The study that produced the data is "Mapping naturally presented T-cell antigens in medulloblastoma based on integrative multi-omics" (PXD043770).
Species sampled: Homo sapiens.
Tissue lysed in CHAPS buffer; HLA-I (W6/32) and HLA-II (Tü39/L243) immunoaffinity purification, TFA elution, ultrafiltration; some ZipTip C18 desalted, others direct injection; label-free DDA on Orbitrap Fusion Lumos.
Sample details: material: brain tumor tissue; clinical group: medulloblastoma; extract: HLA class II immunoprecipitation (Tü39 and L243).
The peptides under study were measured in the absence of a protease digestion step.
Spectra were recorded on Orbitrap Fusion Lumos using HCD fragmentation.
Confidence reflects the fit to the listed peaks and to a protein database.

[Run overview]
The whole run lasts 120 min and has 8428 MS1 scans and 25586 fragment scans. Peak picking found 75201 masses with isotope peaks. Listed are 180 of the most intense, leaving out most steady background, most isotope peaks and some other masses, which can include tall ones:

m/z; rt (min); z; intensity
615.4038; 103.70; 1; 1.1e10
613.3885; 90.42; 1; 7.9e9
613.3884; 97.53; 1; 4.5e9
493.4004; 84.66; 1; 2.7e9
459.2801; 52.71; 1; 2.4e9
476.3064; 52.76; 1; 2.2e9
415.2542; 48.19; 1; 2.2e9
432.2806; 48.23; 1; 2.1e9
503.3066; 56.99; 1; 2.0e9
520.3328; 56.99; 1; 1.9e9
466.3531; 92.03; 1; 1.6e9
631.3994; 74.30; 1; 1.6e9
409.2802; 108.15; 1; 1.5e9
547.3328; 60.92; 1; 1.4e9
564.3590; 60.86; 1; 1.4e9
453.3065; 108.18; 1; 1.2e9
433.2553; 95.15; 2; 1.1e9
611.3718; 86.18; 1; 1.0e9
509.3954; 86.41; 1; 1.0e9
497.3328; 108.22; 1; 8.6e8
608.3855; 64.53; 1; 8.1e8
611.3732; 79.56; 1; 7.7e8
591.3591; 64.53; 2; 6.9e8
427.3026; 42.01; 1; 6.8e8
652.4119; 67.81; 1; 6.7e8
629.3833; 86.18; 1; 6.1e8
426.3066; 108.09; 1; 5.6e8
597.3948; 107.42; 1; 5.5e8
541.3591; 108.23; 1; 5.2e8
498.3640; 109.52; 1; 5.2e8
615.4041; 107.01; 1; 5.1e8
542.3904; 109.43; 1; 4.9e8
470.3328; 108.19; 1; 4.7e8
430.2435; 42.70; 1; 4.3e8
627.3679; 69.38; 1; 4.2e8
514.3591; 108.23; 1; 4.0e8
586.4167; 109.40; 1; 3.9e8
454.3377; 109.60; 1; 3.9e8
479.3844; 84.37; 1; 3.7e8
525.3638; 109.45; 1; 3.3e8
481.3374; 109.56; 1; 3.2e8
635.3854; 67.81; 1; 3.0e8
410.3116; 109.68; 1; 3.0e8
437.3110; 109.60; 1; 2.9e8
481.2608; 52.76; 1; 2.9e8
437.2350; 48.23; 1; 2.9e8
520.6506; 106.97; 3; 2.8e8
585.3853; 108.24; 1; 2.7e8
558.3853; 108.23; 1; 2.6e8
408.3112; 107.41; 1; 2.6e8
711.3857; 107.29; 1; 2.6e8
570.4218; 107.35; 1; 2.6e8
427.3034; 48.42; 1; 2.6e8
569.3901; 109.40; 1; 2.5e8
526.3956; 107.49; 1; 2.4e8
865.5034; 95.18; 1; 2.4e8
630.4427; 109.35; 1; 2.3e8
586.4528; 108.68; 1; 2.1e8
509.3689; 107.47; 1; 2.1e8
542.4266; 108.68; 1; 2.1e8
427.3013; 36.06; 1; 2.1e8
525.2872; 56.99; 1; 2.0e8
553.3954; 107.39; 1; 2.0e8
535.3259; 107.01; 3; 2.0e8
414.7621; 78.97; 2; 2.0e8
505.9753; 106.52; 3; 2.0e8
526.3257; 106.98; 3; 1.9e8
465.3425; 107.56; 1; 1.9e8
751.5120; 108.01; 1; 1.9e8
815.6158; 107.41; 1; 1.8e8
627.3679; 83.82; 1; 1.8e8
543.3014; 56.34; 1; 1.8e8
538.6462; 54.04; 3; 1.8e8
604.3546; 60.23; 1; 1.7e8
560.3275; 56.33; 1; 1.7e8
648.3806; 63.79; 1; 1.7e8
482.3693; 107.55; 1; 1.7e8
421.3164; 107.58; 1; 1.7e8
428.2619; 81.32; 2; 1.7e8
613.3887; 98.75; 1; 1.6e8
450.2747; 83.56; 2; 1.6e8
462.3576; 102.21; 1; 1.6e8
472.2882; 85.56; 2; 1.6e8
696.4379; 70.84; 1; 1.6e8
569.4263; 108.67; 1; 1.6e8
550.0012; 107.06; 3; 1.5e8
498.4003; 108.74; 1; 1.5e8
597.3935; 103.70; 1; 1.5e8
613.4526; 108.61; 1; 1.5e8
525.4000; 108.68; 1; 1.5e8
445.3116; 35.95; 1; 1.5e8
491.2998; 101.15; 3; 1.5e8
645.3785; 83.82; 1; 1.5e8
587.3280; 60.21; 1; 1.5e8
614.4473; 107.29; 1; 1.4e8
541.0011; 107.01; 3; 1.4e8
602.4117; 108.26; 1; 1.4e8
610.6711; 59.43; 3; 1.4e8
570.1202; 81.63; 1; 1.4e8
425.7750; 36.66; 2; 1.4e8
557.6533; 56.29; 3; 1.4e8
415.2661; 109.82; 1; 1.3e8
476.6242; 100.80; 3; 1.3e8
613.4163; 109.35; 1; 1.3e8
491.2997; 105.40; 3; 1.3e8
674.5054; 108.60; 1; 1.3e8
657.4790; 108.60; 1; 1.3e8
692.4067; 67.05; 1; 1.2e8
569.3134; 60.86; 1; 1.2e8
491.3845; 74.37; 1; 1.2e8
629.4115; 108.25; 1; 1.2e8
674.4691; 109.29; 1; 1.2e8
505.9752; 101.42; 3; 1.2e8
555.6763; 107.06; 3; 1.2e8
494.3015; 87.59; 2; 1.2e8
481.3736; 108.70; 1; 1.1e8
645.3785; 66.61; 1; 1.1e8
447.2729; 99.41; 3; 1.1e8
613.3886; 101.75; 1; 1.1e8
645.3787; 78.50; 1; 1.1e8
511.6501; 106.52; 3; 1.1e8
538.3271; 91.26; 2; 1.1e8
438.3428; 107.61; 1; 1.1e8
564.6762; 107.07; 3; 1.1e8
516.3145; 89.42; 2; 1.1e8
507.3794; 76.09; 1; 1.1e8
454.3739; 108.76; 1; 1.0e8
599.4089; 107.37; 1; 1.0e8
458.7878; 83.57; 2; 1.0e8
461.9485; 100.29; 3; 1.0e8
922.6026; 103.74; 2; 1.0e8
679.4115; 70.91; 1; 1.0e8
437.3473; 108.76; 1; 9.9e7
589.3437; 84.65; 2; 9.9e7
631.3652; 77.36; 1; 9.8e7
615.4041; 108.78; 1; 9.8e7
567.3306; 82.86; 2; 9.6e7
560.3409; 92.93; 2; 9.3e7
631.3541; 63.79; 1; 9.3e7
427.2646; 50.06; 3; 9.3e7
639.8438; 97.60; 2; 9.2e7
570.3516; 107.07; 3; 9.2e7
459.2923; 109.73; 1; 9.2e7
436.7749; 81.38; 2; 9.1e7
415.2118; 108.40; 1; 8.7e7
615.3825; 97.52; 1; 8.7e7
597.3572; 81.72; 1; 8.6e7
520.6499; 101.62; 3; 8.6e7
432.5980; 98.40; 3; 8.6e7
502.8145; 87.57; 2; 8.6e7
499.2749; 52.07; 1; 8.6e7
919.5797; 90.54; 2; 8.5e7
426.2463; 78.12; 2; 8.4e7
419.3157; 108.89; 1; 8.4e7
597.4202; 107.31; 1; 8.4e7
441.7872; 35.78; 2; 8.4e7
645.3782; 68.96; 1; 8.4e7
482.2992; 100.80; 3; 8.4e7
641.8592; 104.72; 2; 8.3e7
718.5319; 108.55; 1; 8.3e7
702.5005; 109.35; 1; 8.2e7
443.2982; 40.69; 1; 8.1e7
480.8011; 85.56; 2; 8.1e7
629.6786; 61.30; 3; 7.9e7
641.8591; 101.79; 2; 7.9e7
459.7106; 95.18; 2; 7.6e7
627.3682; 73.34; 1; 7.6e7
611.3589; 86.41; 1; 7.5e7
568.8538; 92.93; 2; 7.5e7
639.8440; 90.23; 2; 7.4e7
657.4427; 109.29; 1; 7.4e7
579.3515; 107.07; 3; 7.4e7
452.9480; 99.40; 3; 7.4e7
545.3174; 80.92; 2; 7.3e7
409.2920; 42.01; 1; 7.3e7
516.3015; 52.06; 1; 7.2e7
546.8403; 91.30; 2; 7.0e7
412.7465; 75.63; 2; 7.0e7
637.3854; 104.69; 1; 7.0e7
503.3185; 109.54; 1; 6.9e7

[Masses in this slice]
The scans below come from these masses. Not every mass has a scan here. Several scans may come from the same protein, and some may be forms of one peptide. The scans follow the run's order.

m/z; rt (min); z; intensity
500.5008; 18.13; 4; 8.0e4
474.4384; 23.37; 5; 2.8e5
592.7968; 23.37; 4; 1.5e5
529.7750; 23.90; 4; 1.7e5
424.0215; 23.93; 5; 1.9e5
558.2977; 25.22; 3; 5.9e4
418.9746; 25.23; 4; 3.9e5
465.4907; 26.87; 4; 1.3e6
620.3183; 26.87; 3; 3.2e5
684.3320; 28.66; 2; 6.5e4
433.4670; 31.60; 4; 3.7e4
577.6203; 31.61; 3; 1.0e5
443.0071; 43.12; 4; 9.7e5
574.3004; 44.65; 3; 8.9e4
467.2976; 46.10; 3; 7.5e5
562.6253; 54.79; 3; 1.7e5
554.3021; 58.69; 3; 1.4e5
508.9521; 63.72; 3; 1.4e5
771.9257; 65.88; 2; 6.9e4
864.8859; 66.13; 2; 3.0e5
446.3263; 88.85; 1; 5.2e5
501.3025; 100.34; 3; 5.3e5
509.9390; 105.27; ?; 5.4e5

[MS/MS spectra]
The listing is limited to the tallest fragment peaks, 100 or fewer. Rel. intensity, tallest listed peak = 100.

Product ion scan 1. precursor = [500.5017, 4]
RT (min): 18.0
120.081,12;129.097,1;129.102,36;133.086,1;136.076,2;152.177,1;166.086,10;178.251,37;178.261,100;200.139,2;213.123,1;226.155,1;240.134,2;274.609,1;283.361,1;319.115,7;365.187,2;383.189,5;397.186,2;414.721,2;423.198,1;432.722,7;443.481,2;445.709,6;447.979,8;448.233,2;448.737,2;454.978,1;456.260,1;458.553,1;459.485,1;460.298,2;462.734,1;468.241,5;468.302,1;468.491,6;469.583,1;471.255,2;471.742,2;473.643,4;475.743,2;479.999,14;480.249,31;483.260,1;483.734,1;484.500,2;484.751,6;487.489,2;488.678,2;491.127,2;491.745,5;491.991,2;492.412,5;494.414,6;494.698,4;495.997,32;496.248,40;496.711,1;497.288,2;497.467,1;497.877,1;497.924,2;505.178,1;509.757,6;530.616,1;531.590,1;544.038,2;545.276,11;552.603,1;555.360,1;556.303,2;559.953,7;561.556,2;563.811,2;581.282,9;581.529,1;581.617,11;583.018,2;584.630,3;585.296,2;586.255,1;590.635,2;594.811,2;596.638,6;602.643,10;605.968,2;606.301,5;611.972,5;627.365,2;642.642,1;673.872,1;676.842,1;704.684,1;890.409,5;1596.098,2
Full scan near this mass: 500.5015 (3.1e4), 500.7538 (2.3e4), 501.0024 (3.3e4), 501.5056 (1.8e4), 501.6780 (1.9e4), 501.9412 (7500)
Peptide: no reliable match

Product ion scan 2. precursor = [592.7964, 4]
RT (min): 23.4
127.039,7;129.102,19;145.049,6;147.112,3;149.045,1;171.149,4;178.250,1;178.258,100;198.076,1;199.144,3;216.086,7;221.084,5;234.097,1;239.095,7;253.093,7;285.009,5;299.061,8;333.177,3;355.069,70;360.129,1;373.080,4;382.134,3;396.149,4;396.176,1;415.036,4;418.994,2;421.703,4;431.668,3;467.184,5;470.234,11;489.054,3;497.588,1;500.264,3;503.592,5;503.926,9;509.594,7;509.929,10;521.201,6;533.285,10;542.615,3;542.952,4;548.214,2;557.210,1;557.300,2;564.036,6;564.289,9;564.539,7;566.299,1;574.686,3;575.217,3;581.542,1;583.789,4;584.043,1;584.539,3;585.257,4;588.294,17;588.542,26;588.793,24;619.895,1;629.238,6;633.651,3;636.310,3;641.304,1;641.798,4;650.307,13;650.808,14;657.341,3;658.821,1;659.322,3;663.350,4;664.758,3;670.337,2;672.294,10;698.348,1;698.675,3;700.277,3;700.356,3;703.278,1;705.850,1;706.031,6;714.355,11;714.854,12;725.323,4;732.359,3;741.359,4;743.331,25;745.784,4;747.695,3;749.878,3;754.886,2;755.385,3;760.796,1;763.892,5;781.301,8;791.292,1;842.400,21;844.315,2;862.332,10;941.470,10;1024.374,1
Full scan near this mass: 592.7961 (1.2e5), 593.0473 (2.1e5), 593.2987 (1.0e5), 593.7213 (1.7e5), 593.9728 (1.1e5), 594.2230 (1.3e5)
Peptide: DHEKRDNYQIKVVASDHGEK (firm)
From: Protocadherin Fat 1 (FAT1, Q14517)
Matched peaks: 147.112 (y1), 333.177 (y3), 470.234 (y4), 585.257 (y5), 672.294 (y6), 743.331 (y7), 842.400 (y8), 421.703 (y8++), 941.470 (y9), 706.031 (y18+++), 564.036 (y19++++), 253.093 (b2), 382.134 (b3), 396.176 (b9+++), 650.307 (b10++), 714.355 (b11++), 763.892 (b12++), 509.594 (b12+++), 542.615 (b13+++), 566.299 (b14+++), 633.651 (b16+++), 698.348 (b18+++), 741.359 (b19+++), 129.102 (y1-H2O), 725.323 (y7-H2O), 641.304 (b10-H2O++), 641.798 (b10-NH3++), 754.886 (b12-H2O++), 588.294 (precursor-H2O++++), 588.542 (precursor-NH3++++), 521.201 (DNYQ internal), 509.929 (b12+++ isotope), 542.952 (b13+++ isotope), 564.289 (y19++++ isotope), 564.539 (y19++++ 2nd isotope), 588.793 (precursor-NH3++++ isotope), 650.808 (b10++ isotope), 714.854 (b11++ isotope), 755.385 (b12-H2O++ isotope)

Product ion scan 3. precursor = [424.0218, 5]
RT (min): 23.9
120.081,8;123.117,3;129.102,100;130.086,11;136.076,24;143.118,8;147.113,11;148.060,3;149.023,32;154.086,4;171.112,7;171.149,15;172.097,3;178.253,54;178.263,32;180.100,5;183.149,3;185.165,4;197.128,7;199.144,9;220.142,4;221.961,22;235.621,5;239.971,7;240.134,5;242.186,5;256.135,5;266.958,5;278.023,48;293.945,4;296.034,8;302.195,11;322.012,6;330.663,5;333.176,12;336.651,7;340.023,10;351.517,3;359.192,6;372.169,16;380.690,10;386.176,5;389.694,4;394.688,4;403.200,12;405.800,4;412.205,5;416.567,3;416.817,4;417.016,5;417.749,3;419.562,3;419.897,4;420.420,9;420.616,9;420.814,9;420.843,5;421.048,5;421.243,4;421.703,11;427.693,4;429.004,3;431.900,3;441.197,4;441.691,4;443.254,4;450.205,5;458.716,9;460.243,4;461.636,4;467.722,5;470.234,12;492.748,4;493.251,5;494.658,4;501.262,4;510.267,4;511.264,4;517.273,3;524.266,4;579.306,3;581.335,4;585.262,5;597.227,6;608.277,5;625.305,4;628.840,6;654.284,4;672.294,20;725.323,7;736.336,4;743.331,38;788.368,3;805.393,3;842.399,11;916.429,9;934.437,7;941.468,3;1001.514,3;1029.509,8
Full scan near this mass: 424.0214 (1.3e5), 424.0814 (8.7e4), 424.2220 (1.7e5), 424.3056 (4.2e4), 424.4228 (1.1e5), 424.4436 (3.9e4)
Compared with scan 2, the neutral mass is about 252.08 Da lighter. The peaks in common include that scan's y3, y4, y5, y6, y7, y8, y8++ and y9. Moved by the same mass, divided by the ion's charge: that scan's b10++ to 524.266 (b8++ here).
Peptide: EKRDNYQIKVVASDHGEK (firm)
From: Protocadherin Fat 1 (FAT1, Q14517)
Matched peaks: 147.113 (y1), 333.176 (y3), 470.234 (y4), 235.621 (y4++), 585.262 (y5), 672.294 (y6), 336.651 (y6++), 743.331 (y7), 372.169 (y7++), 842.399 (y8), 421.703 (y8++), 941.468 (y9), 934.437 (b7), 467.722 (b7++), 524.266 (b8++), 129.102 (y1-H2O), 130.086 (y1-NH3), 654.284 (y6-H2O), 725.323 (y7-H2O), 240.134 (b2-H2O), 511.264 (b4-H2O), 256.135 (b4-H2O++), 625.305 (b5-H2O), 788.368 (b6-H2O), 394.688 (b6-H2O++), 916.429 (b7-H2O), 458.716 (b7-H2O++), 1029.509 (b8-H2O), 579.306 (b9-H2O++), 628.840 (b10-H2O++), 420.420 (precursor-H2O^5), 420.616 (precursor-NH3^5), 386.176 (RDN internal), 136.076 (Imm-Y), 420.814 (precursor-NH3^5 isotope)

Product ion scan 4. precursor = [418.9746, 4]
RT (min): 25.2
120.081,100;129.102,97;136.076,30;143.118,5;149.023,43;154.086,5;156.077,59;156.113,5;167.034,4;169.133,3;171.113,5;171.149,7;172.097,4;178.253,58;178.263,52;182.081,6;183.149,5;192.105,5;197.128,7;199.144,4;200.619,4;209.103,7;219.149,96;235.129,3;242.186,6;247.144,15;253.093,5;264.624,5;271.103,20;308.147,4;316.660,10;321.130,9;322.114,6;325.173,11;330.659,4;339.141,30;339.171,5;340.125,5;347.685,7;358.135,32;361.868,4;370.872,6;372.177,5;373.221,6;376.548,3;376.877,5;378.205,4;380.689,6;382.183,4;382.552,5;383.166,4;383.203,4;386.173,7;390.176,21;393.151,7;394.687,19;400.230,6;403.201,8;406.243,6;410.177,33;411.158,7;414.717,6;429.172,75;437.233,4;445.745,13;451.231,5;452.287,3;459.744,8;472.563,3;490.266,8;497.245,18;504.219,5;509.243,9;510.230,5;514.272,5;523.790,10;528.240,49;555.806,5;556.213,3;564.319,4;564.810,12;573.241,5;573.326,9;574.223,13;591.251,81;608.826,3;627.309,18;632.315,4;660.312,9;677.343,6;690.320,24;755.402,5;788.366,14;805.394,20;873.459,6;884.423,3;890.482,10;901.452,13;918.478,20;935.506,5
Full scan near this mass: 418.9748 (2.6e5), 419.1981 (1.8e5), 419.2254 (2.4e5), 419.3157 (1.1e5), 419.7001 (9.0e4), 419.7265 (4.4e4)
Peptide: KRDNYQIKVVASDH (firm)
From: Protocadherin Fat 1 (FAT1, Q14517)
Matched peaks: 156.077 (y1), 271.103 (y2), 358.135 (y3), 429.172 (y4), 528.240 (y5), 264.624 (y5++), 627.309 (y6), 755.402 (y7), 378.205 (y7++), 400.230 (b3), 200.619 (b3++), 514.272 (b4), 172.097 (b4+++), 677.343 (b5), 339.171 (b5++), 805.394 (b6), 403.201 (b6++), 918.478 (b7), 459.744 (b7++), 523.790 (b8++), 573.326 (b9++), 382.552 (b9+++), 253.093 (y2-H2O), 340.125 (y3-H2O), 411.158 (y4-H2O), 510.230 (y5-H2O), 490.266 (y9-NH3++), 383.203 (b3-NH3), 192.105 (b3-NH3++), 497.245 (b4-NH3), 660.312 (b5-NH3), 330.659 (b5-NH3++), 788.366 (b6-NH3), 394.687 (b6-NH3++), 901.452 (b7-NH3), 451.231 (b7-NH3++), 564.319 (b9-H2O++), 564.810 (b9-NH3++), 890.482 (a7), 414.717 (precursor-NH3++++), 136.076 (Imm-Y)

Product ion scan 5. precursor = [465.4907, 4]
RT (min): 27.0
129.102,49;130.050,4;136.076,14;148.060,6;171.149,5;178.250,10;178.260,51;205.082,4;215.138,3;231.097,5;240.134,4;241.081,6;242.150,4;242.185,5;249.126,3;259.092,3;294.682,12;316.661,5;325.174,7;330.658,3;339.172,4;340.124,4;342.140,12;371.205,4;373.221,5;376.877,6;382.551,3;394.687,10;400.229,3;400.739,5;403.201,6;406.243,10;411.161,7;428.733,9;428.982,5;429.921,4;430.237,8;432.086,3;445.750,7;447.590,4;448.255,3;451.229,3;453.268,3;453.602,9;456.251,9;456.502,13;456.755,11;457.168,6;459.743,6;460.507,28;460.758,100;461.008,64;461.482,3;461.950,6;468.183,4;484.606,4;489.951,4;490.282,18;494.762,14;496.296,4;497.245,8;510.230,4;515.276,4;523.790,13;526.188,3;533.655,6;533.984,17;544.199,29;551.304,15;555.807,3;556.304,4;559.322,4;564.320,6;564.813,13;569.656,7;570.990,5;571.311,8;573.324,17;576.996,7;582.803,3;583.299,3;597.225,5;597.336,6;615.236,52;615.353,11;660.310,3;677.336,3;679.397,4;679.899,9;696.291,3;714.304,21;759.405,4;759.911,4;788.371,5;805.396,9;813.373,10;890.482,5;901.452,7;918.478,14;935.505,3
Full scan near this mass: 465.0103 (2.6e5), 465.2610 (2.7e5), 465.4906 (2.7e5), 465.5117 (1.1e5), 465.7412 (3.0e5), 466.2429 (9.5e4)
Against scan 4, this peptide measures about 186.06 Da heavier. The peaks in common include that scan's b5++, b6, b6++, b7, b7++, b8++, b9++ and b9+++. Shifted by that mass: that scan's y1 to 342.140 (y3 here), y2 to 457.168 (y4 here), y3 to 544.199 (y5 here), y4 to 615.236 (y6 here), y5 to 714.304 (y7 here).
Peptide: KRDNYQIKVVASDHGE (firm)
From: Protocadherin Fat 1 (FAT1, Q14517)
Matched peaks: 148.060 (y1), 205.082 (y2), 342.140 (y3), 457.168 (y4), 544.199 (y5), 615.236 (y6), 714.304 (y7), 813.373 (y8), 400.229 (b3), 677.336 (b5), 339.172 (b5++), 805.396 (b6), 403.201 (b6++), 918.478 (b7), 459.743 (b7++), 523.790 (b8++), 573.324 (b9++), 382.551 (b9+++), 759.405 (b13++), 130.050 (y1-H2O), 526.188 (y5-H2O), 597.225 (y6-H2O), 696.291 (y7-H2O), 582.803 (y11-H2O++), 583.299 (y11-NH3++), 497.245 (b4-NH3), 249.126 (b4-NH3++), 660.310 (b5-NH3), 330.658 (b5-NH3++), 788.371 (b6-NH3), 394.687 (b6-NH3++), 901.452 (b7-NH3), 451.229 (b7-NH3++), 515.276 (b8-NH3++), 564.320 (b9-H2O++), 564.813 (b9-NH3++), 890.482 (a7), 340.124 (SDH internal), 411.161 (ASDH internal), 136.076 (Imm-Y), 759.911 (b13++ isotope)

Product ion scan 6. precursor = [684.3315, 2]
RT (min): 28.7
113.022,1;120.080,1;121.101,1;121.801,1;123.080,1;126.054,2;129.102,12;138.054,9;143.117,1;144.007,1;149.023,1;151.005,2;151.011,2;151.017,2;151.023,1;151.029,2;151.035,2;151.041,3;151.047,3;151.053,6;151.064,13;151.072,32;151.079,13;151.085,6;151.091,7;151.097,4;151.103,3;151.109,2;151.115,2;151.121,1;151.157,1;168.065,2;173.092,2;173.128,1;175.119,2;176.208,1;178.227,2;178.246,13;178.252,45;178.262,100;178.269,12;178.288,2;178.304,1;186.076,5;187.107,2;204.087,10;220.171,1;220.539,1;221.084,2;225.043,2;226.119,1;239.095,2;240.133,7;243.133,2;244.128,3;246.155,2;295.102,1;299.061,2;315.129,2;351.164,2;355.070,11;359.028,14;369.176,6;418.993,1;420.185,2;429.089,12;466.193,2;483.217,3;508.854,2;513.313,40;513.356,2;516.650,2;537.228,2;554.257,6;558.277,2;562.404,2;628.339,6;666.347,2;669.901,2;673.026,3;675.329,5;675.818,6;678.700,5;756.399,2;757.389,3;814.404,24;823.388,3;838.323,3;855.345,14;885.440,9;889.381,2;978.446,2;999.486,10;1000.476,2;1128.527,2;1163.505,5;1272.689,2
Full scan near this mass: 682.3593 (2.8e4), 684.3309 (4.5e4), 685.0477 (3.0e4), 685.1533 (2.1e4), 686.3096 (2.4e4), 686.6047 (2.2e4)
Peptide: [Gln->pyro-Glu]-QKENAGEDPGLAR (firm)
From: Dermcidin (DCD, P81605), a common contaminant
Matched peaks: 175.119 (y1), 246.155 (y2), 513.313 (y5), 628.339 (y6), 757.389 (y7), 814.404 (y8), 885.440 (y9), 999.486 (y10), 1128.527 (y11), 240.133 (b2), 369.176 (b3), 483.217 (b4), 554.257 (b5), 855.345 (b8), 351.164 (b3-H2O), 466.193 (b4-NH3), 537.228 (b5-NH3), 838.323 (b8-NH3), 675.329 (precursor-H2O++), 675.818 (precursor-NH3++), 315.129 (ENA internal)

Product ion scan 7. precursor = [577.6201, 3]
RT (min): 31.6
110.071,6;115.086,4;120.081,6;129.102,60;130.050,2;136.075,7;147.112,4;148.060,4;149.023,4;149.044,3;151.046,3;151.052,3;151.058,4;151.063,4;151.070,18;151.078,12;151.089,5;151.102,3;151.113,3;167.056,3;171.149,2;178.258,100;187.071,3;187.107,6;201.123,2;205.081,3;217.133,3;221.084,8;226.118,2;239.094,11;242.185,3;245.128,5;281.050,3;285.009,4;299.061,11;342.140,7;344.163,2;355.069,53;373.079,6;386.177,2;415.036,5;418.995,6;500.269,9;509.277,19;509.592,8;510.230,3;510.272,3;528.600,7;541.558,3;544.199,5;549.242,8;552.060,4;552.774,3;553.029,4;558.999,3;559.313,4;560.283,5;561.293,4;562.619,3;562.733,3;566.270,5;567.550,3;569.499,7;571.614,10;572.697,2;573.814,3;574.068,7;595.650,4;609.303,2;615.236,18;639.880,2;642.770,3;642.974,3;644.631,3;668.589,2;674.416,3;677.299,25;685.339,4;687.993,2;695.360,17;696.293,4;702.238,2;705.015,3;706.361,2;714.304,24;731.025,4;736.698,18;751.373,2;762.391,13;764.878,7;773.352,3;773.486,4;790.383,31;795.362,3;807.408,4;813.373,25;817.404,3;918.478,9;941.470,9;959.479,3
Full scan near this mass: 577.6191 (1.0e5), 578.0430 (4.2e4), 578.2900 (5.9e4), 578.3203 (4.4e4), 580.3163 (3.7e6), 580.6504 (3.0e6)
Relative to scan 5, this peptide measures about 128.10 Da lighter. Recurring here: scan 5's y1, y2, y3, y5, y6, y7 and y8. Shifted by that mass, divided by the ion's charge: that scan's b5 to 549.242 (b4 here), b6 to 677.299 (b5 here), b7 to 790.383 (b6 here), b9++ to 509.277 (b8++ here), b13++ to 695.360 (b12++ here).
Peptide: RDNYQIKVVASDHGE (firm)
From: Protocadherin Fat 1 (FAT1, Q14517)
Matched peaks: 148.060 (y1), 205.081 (y2), 342.140 (y3), 544.199 (y5), 615.236 (y6), 714.304 (y7), 813.373 (y8), 941.470 (y9), 386.177 (b3), 549.242 (b4), 677.299 (b5), 790.383 (b6), 918.478 (b7), 509.277 (b8++), 695.360 (b12++), 130.050 (y1-H2O), 187.071 (y2-H2O), 696.293 (y7-H2O), 795.362 (y8-H2O), 773.352 (b6-NH3), 500.269 (b8-H2O++), 762.391 (a6), 571.614 (precursor-H2O+++), 110.071 (Imm-H), 136.075 (Imm-Y)

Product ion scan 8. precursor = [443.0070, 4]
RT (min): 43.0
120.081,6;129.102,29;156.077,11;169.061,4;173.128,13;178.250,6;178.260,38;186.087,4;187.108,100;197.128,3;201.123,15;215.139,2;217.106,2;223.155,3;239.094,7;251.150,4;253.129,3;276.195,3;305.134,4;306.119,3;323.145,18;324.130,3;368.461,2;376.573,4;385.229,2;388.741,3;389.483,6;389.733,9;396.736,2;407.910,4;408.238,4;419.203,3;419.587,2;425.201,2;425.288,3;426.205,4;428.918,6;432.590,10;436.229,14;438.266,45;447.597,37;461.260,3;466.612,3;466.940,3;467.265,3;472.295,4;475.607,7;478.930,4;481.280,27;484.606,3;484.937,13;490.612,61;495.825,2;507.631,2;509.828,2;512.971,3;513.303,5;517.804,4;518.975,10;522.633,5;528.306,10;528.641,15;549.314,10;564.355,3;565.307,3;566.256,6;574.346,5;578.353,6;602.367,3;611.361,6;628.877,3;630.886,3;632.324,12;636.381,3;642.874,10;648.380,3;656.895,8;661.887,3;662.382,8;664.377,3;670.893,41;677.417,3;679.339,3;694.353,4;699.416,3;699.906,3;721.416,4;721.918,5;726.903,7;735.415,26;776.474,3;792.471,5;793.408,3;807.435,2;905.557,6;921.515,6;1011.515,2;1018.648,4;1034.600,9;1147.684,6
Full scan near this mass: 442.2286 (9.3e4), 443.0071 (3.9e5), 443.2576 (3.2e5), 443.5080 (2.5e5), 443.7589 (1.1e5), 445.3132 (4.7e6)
Peptide: ANHLIKVKLEGHELPA (firm)
From: EH domain-containing protein 1 (EHD1, Q9H4M9)
Matched peaks: 187.108 (y2), 792.471 (y14++), 396.736 (y14++++), 186.087 (b2), 323.145 (b3), 436.229 (b4), 549.314 (b5), 776.474 (b7), 388.741 (b7++), 602.367 (b11++), 670.893 (b12++), 447.597 (b12+++), 735.415 (b13++), 490.612 (b13+++), 528.306 (b14+++), 169.061 (b2-NH3), 305.134 (b3-H2O), 306.119 (b3-NH3), 419.203 (b4-NH3), 661.887 (b12-H2O++), 662.382 (b12-NH3++), 726.903 (b13-NH3++), 408.238 (a4), 223.155 (HL-CO internal), 251.150 (HL internal), 324.130 (EGH internal), 528.641 (b14+++ isotope)

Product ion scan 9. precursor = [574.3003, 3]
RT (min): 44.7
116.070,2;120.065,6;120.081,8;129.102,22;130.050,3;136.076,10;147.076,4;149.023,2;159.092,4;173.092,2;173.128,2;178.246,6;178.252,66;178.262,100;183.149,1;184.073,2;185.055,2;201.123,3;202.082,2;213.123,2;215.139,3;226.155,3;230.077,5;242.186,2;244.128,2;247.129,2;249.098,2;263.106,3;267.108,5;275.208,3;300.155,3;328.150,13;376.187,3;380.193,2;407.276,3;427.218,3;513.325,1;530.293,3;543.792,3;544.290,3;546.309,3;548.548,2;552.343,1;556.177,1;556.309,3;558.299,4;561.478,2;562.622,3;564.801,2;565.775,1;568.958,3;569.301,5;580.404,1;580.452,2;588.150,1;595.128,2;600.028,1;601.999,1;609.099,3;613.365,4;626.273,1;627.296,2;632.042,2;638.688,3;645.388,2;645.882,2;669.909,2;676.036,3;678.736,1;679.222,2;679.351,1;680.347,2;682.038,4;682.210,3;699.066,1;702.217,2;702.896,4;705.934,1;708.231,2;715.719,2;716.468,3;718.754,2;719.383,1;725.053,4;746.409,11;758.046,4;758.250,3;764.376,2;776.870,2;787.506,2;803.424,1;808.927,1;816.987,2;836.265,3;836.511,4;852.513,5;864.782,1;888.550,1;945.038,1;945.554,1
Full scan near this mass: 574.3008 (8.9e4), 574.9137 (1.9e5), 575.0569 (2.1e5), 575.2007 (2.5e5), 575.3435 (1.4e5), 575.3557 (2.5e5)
Peptide: DNSDWSKTATNIIKK (good)
From: Adhesion G-protein coupled receptor G6 (ADGRG6, Q86SQ4)
Matched peaks: 275.208 (y2), 716.468 (y6), 787.506 (y7), 888.550 (y8), 552.343 (y10++), 645.388 (y11++), 702.896 (y12++), 746.409 (y13++), 803.424 (y14++), 230.077 (b2), 129.102 (y1-H2O), 202.082 (a2), 159.092 (Imm-W)

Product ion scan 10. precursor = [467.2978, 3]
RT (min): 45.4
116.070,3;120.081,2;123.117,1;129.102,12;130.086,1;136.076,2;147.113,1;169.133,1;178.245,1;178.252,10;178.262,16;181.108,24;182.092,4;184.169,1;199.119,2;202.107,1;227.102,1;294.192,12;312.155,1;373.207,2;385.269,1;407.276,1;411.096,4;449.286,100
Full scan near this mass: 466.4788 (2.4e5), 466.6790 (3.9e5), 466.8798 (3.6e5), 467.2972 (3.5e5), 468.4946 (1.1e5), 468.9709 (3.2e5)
Peptide: not identified

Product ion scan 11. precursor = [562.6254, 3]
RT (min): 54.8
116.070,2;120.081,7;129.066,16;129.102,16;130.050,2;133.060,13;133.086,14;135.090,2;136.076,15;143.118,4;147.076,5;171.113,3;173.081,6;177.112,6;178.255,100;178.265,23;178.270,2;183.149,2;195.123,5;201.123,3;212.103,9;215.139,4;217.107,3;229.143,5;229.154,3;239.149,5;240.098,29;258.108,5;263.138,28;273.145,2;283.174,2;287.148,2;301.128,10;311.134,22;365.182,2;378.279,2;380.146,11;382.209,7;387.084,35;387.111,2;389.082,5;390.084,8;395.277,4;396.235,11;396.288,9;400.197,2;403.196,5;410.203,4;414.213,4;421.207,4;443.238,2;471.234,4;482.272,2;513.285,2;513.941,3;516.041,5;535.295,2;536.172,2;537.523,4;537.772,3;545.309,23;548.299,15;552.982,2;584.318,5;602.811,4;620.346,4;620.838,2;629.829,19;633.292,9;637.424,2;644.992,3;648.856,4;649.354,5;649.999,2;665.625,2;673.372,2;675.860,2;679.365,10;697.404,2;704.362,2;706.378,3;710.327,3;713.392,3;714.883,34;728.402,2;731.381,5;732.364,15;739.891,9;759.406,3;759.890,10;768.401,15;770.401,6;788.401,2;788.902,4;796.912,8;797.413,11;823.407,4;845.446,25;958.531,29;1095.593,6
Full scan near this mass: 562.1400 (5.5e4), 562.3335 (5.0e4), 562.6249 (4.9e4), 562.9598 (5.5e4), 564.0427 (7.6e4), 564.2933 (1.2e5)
Peptide: EQAVYHLLVRATDGGG (firm)
From: Protocadherin Fat 1 (FAT1, Q14517)
Matched peaks: 133.060 (y2), 633.292 (y7), 732.364 (y8), 845.446 (y9), 958.531 (y10), 1095.593 (y11), 548.299 (y11++), 629.829 (y12++), 679.365 (y13++), 714.883 (y14++), 258.108 (b2), 770.401 (y15-NH3++), 240.098 (b2-H2O), 311.134 (b3-H2O), 410.203 (b4-H2O), 710.327 (b6-H2O), 823.407 (b7-H2O), 739.891 (b13-H2O++), 768.401 (b14-H2O++), 796.912 (b15-H2O++), 400.197 (VYH internal), 414.213 (YHL internal), 471.234 (AVYH internal), 513.285 (VYHL internal), 136.076 (Imm-Y), 797.413 (b15-H2O++ isotope)

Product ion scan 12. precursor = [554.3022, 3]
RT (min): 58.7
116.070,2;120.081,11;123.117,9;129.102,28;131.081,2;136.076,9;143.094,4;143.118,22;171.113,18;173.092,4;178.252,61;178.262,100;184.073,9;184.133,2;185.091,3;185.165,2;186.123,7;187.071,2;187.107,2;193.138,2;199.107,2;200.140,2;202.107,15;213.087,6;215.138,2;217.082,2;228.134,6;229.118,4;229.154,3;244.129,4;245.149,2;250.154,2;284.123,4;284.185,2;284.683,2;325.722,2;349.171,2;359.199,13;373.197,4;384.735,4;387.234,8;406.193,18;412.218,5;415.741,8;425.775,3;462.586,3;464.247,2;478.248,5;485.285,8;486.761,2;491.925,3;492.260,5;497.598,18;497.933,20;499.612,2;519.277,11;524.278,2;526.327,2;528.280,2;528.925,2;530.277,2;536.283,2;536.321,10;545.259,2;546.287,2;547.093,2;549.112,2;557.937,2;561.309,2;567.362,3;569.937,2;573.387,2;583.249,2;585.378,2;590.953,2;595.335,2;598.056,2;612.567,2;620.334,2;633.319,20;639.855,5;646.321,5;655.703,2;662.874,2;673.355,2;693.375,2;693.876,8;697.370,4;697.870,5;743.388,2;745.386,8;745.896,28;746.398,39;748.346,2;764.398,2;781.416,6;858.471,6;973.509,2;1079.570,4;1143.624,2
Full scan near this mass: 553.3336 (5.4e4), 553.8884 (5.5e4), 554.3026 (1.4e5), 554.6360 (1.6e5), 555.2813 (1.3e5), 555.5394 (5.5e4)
Peptide: VAPDAKSFVLNLGKDS (firm)
From: Galectin-1 (LGALS1, P09382)
Matched peaks: 349.171 (y3), 406.193 (y4), 519.277 (y5), 633.319 (y6), 746.398 (y7), 1079.570 (y10), 639.855 (y12++), 697.370 (y13++), 745.896 (y14++), 497.598 (y14+++), 781.416 (y15++), 171.113 (b2), 595.335 (y11-H2O++), 250.154 (b3-H2O), 143.118 (a2), 284.123 (APD internal), 412.218 (PDAK internal), 646.321 (PDAKSF internal), 120.081 (Imm-F), 497.933 (y14+++ isotope), 697.870 (y13++ isotope)

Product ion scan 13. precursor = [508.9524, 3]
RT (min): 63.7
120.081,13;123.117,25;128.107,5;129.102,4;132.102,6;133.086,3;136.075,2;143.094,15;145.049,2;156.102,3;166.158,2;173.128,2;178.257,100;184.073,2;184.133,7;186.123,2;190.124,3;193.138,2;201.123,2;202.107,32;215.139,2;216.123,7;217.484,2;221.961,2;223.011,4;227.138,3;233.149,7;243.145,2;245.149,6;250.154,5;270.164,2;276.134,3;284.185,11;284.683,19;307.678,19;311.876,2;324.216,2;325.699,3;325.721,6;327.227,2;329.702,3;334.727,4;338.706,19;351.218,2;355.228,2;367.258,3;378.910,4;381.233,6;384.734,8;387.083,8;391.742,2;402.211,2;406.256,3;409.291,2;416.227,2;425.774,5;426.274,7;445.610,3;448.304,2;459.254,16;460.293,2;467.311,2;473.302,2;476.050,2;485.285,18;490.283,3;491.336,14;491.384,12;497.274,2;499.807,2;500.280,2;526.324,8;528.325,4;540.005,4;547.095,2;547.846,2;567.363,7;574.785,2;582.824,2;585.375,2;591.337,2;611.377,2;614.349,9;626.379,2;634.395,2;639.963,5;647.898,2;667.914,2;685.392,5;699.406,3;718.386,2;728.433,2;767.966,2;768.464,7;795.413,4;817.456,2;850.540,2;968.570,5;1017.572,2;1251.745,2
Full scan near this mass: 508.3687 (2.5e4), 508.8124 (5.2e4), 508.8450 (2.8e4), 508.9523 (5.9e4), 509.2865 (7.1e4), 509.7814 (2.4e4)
Peptide: GKKEFQVSLFQTL (good)
From: Cullin-4A (CUL4A, Q13619)
Matched peaks: 132.102 (y1), 233.149 (y2), 186.123 (b2), 718.386 (b6), 817.456 (b7), 1017.572 (b9), 582.824 (b10++), 215.139 (y2-H2O), 500.280 (b9-H2O++), 120.081 (Imm-F)

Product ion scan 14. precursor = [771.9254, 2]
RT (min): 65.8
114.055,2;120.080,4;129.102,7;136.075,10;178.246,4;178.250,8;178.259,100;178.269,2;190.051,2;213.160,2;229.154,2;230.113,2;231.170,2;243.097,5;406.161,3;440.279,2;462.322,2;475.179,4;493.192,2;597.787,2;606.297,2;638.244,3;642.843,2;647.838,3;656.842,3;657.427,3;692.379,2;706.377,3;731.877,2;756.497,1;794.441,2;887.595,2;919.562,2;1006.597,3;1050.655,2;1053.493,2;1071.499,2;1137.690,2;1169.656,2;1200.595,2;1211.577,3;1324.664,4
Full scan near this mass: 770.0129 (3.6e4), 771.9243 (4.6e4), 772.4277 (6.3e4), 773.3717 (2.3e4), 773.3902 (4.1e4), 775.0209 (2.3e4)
Peptide: [Acetyl]-AEYSYVKSTKLVL (firm)
From: Protein FRG1 (FRG1, Q14331)
Matched peaks: 231.170 (y2), 887.595 (y8), 1050.655 (y9), 1137.690 (y10), 114.055 (b1), 243.097 (b2), 406.161 (b3), 493.192 (b4), 1071.499 (b9), 656.842 (b11++), 706.377 (b12++), 213.160 (y2-H2O), 475.179 (b4-H2O), 638.244 (b5-H2O), 1053.493 (b9-H2O), 647.838 (b11-H2O++), 136.075 (Imm-Y)

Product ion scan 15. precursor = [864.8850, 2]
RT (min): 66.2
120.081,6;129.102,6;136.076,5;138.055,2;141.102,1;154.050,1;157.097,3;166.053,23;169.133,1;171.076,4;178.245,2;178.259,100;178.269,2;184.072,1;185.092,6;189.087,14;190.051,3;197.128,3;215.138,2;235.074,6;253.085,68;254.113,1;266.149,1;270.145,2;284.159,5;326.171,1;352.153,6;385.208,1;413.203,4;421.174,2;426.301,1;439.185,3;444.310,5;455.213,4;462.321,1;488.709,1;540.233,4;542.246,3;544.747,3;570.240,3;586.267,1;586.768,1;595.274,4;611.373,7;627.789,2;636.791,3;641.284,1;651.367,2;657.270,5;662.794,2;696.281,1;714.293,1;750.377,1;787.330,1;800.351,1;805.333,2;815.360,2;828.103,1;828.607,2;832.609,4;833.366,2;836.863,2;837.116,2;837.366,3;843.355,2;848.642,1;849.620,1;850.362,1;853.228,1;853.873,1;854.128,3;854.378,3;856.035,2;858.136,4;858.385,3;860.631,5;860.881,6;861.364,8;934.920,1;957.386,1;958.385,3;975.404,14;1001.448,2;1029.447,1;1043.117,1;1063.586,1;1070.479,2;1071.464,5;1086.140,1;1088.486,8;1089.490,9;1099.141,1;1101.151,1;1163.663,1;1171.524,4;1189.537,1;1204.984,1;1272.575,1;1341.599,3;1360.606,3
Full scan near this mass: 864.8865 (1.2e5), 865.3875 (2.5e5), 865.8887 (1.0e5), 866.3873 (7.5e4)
Peptide: SPVEEDGFNLTTSVSM[Oxidation] (firm)
From: Phospholipid-transporting ATPase ABCA1 (ABCA1, O95477)
Matched peaks: 166.053 (y1), 253.085 (y2), 352.153 (y3), 439.185 (y4), 540.233 (y5), 641.284 (y6), 185.092 (b2), 284.159 (b3), 413.203 (b4), 542.246 (b5), 657.270 (b6), 714.293 (b7), 861.364 (b8), 975.404 (b9), 1088.486 (b10), 1189.537 (b11), 189.087 (y2-CH4SO), 235.074 (y2-H2O), 421.174 (y4-H2O), 266.149 (b3-H2O), 696.281 (b7-H2O), 843.355 (b8-H2O), 957.386 (b9-H2O), 958.385 (b9-NH3), 1070.479 (b10-H2O), 1071.464 (b10-NH3), 1171.524 (b11-H2O), 1272.575 (b12-H2O), 157.097 (a2), 385.208 (a4), 833.366 (a8), 169.133 (PV-CO internal), 197.128 (PV internal), 215.138 (LT internal), 326.171 (PVE internal), 455.213 (PVEE internal), 570.240 (PVEED internal), 120.081 (Imm-F), 1089.490 (b10 isotope)

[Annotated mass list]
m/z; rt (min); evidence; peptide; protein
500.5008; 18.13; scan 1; no label; -
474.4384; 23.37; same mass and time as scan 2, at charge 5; DHEKRDNYQIKVVASDHGEK; FAT1
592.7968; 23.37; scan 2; DHEKRDNYQIKVVASDHGEK; FAT1
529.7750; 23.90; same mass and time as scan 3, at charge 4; EKRDNYQIKVVASDHGEK; FAT1
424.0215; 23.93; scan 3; EKRDNYQIKVVASDHGEK; FAT1
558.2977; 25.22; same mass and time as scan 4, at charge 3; KRDNYQIKVVASDH; FAT1
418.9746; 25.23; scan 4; KRDNYQIKVVASDH; FAT1
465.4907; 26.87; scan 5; KRDNYQIKVVASDHGE; FAT1
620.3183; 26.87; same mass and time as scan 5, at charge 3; KRDNYQIKVVASDHGE; FAT1
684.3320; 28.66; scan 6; [Gln->pyro-Glu]-QKENAGEDPGLAR; DCD, a contaminant
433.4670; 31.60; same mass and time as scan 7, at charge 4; RDNYQIKVVASDHGE; FAT1
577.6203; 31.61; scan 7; RDNYQIKVVASDHGE; FAT1
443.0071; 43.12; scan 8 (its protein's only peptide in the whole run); ANHLIKVKLEGHELPA; EHD1 (rests on one peptide)
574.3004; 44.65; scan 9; DNSDWSKTATNIIKK; ADGRG6
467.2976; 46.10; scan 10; no label; -
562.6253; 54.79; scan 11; EQAVYHLLVRATDGGG; FAT1
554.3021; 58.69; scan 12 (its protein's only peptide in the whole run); VAPDAKSFVLNLGKDS; LGALS1 (rests on one peptide)
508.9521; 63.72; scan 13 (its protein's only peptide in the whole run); GKKEFQVSLFQTL; CUL4A (rests on one peptide)
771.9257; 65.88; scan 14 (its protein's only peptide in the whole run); [Acetyl]-AEYSYVKSTKLVL; FRG1 (rests on one peptide)
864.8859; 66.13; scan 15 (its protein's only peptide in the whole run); SPVEEDGFNLTTSVSM[Oxidation]; ABCA1 (rests on one peptide)
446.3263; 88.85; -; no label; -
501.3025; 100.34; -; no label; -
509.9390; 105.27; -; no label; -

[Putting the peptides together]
- Scans 2, 3, 4, 5, 7 and 11: 6 peptides of Protocadherin Fat 1 (FAT1, Q14517). These scans cover residues 2876-2895 and 3089-3104 of its 4588 residues.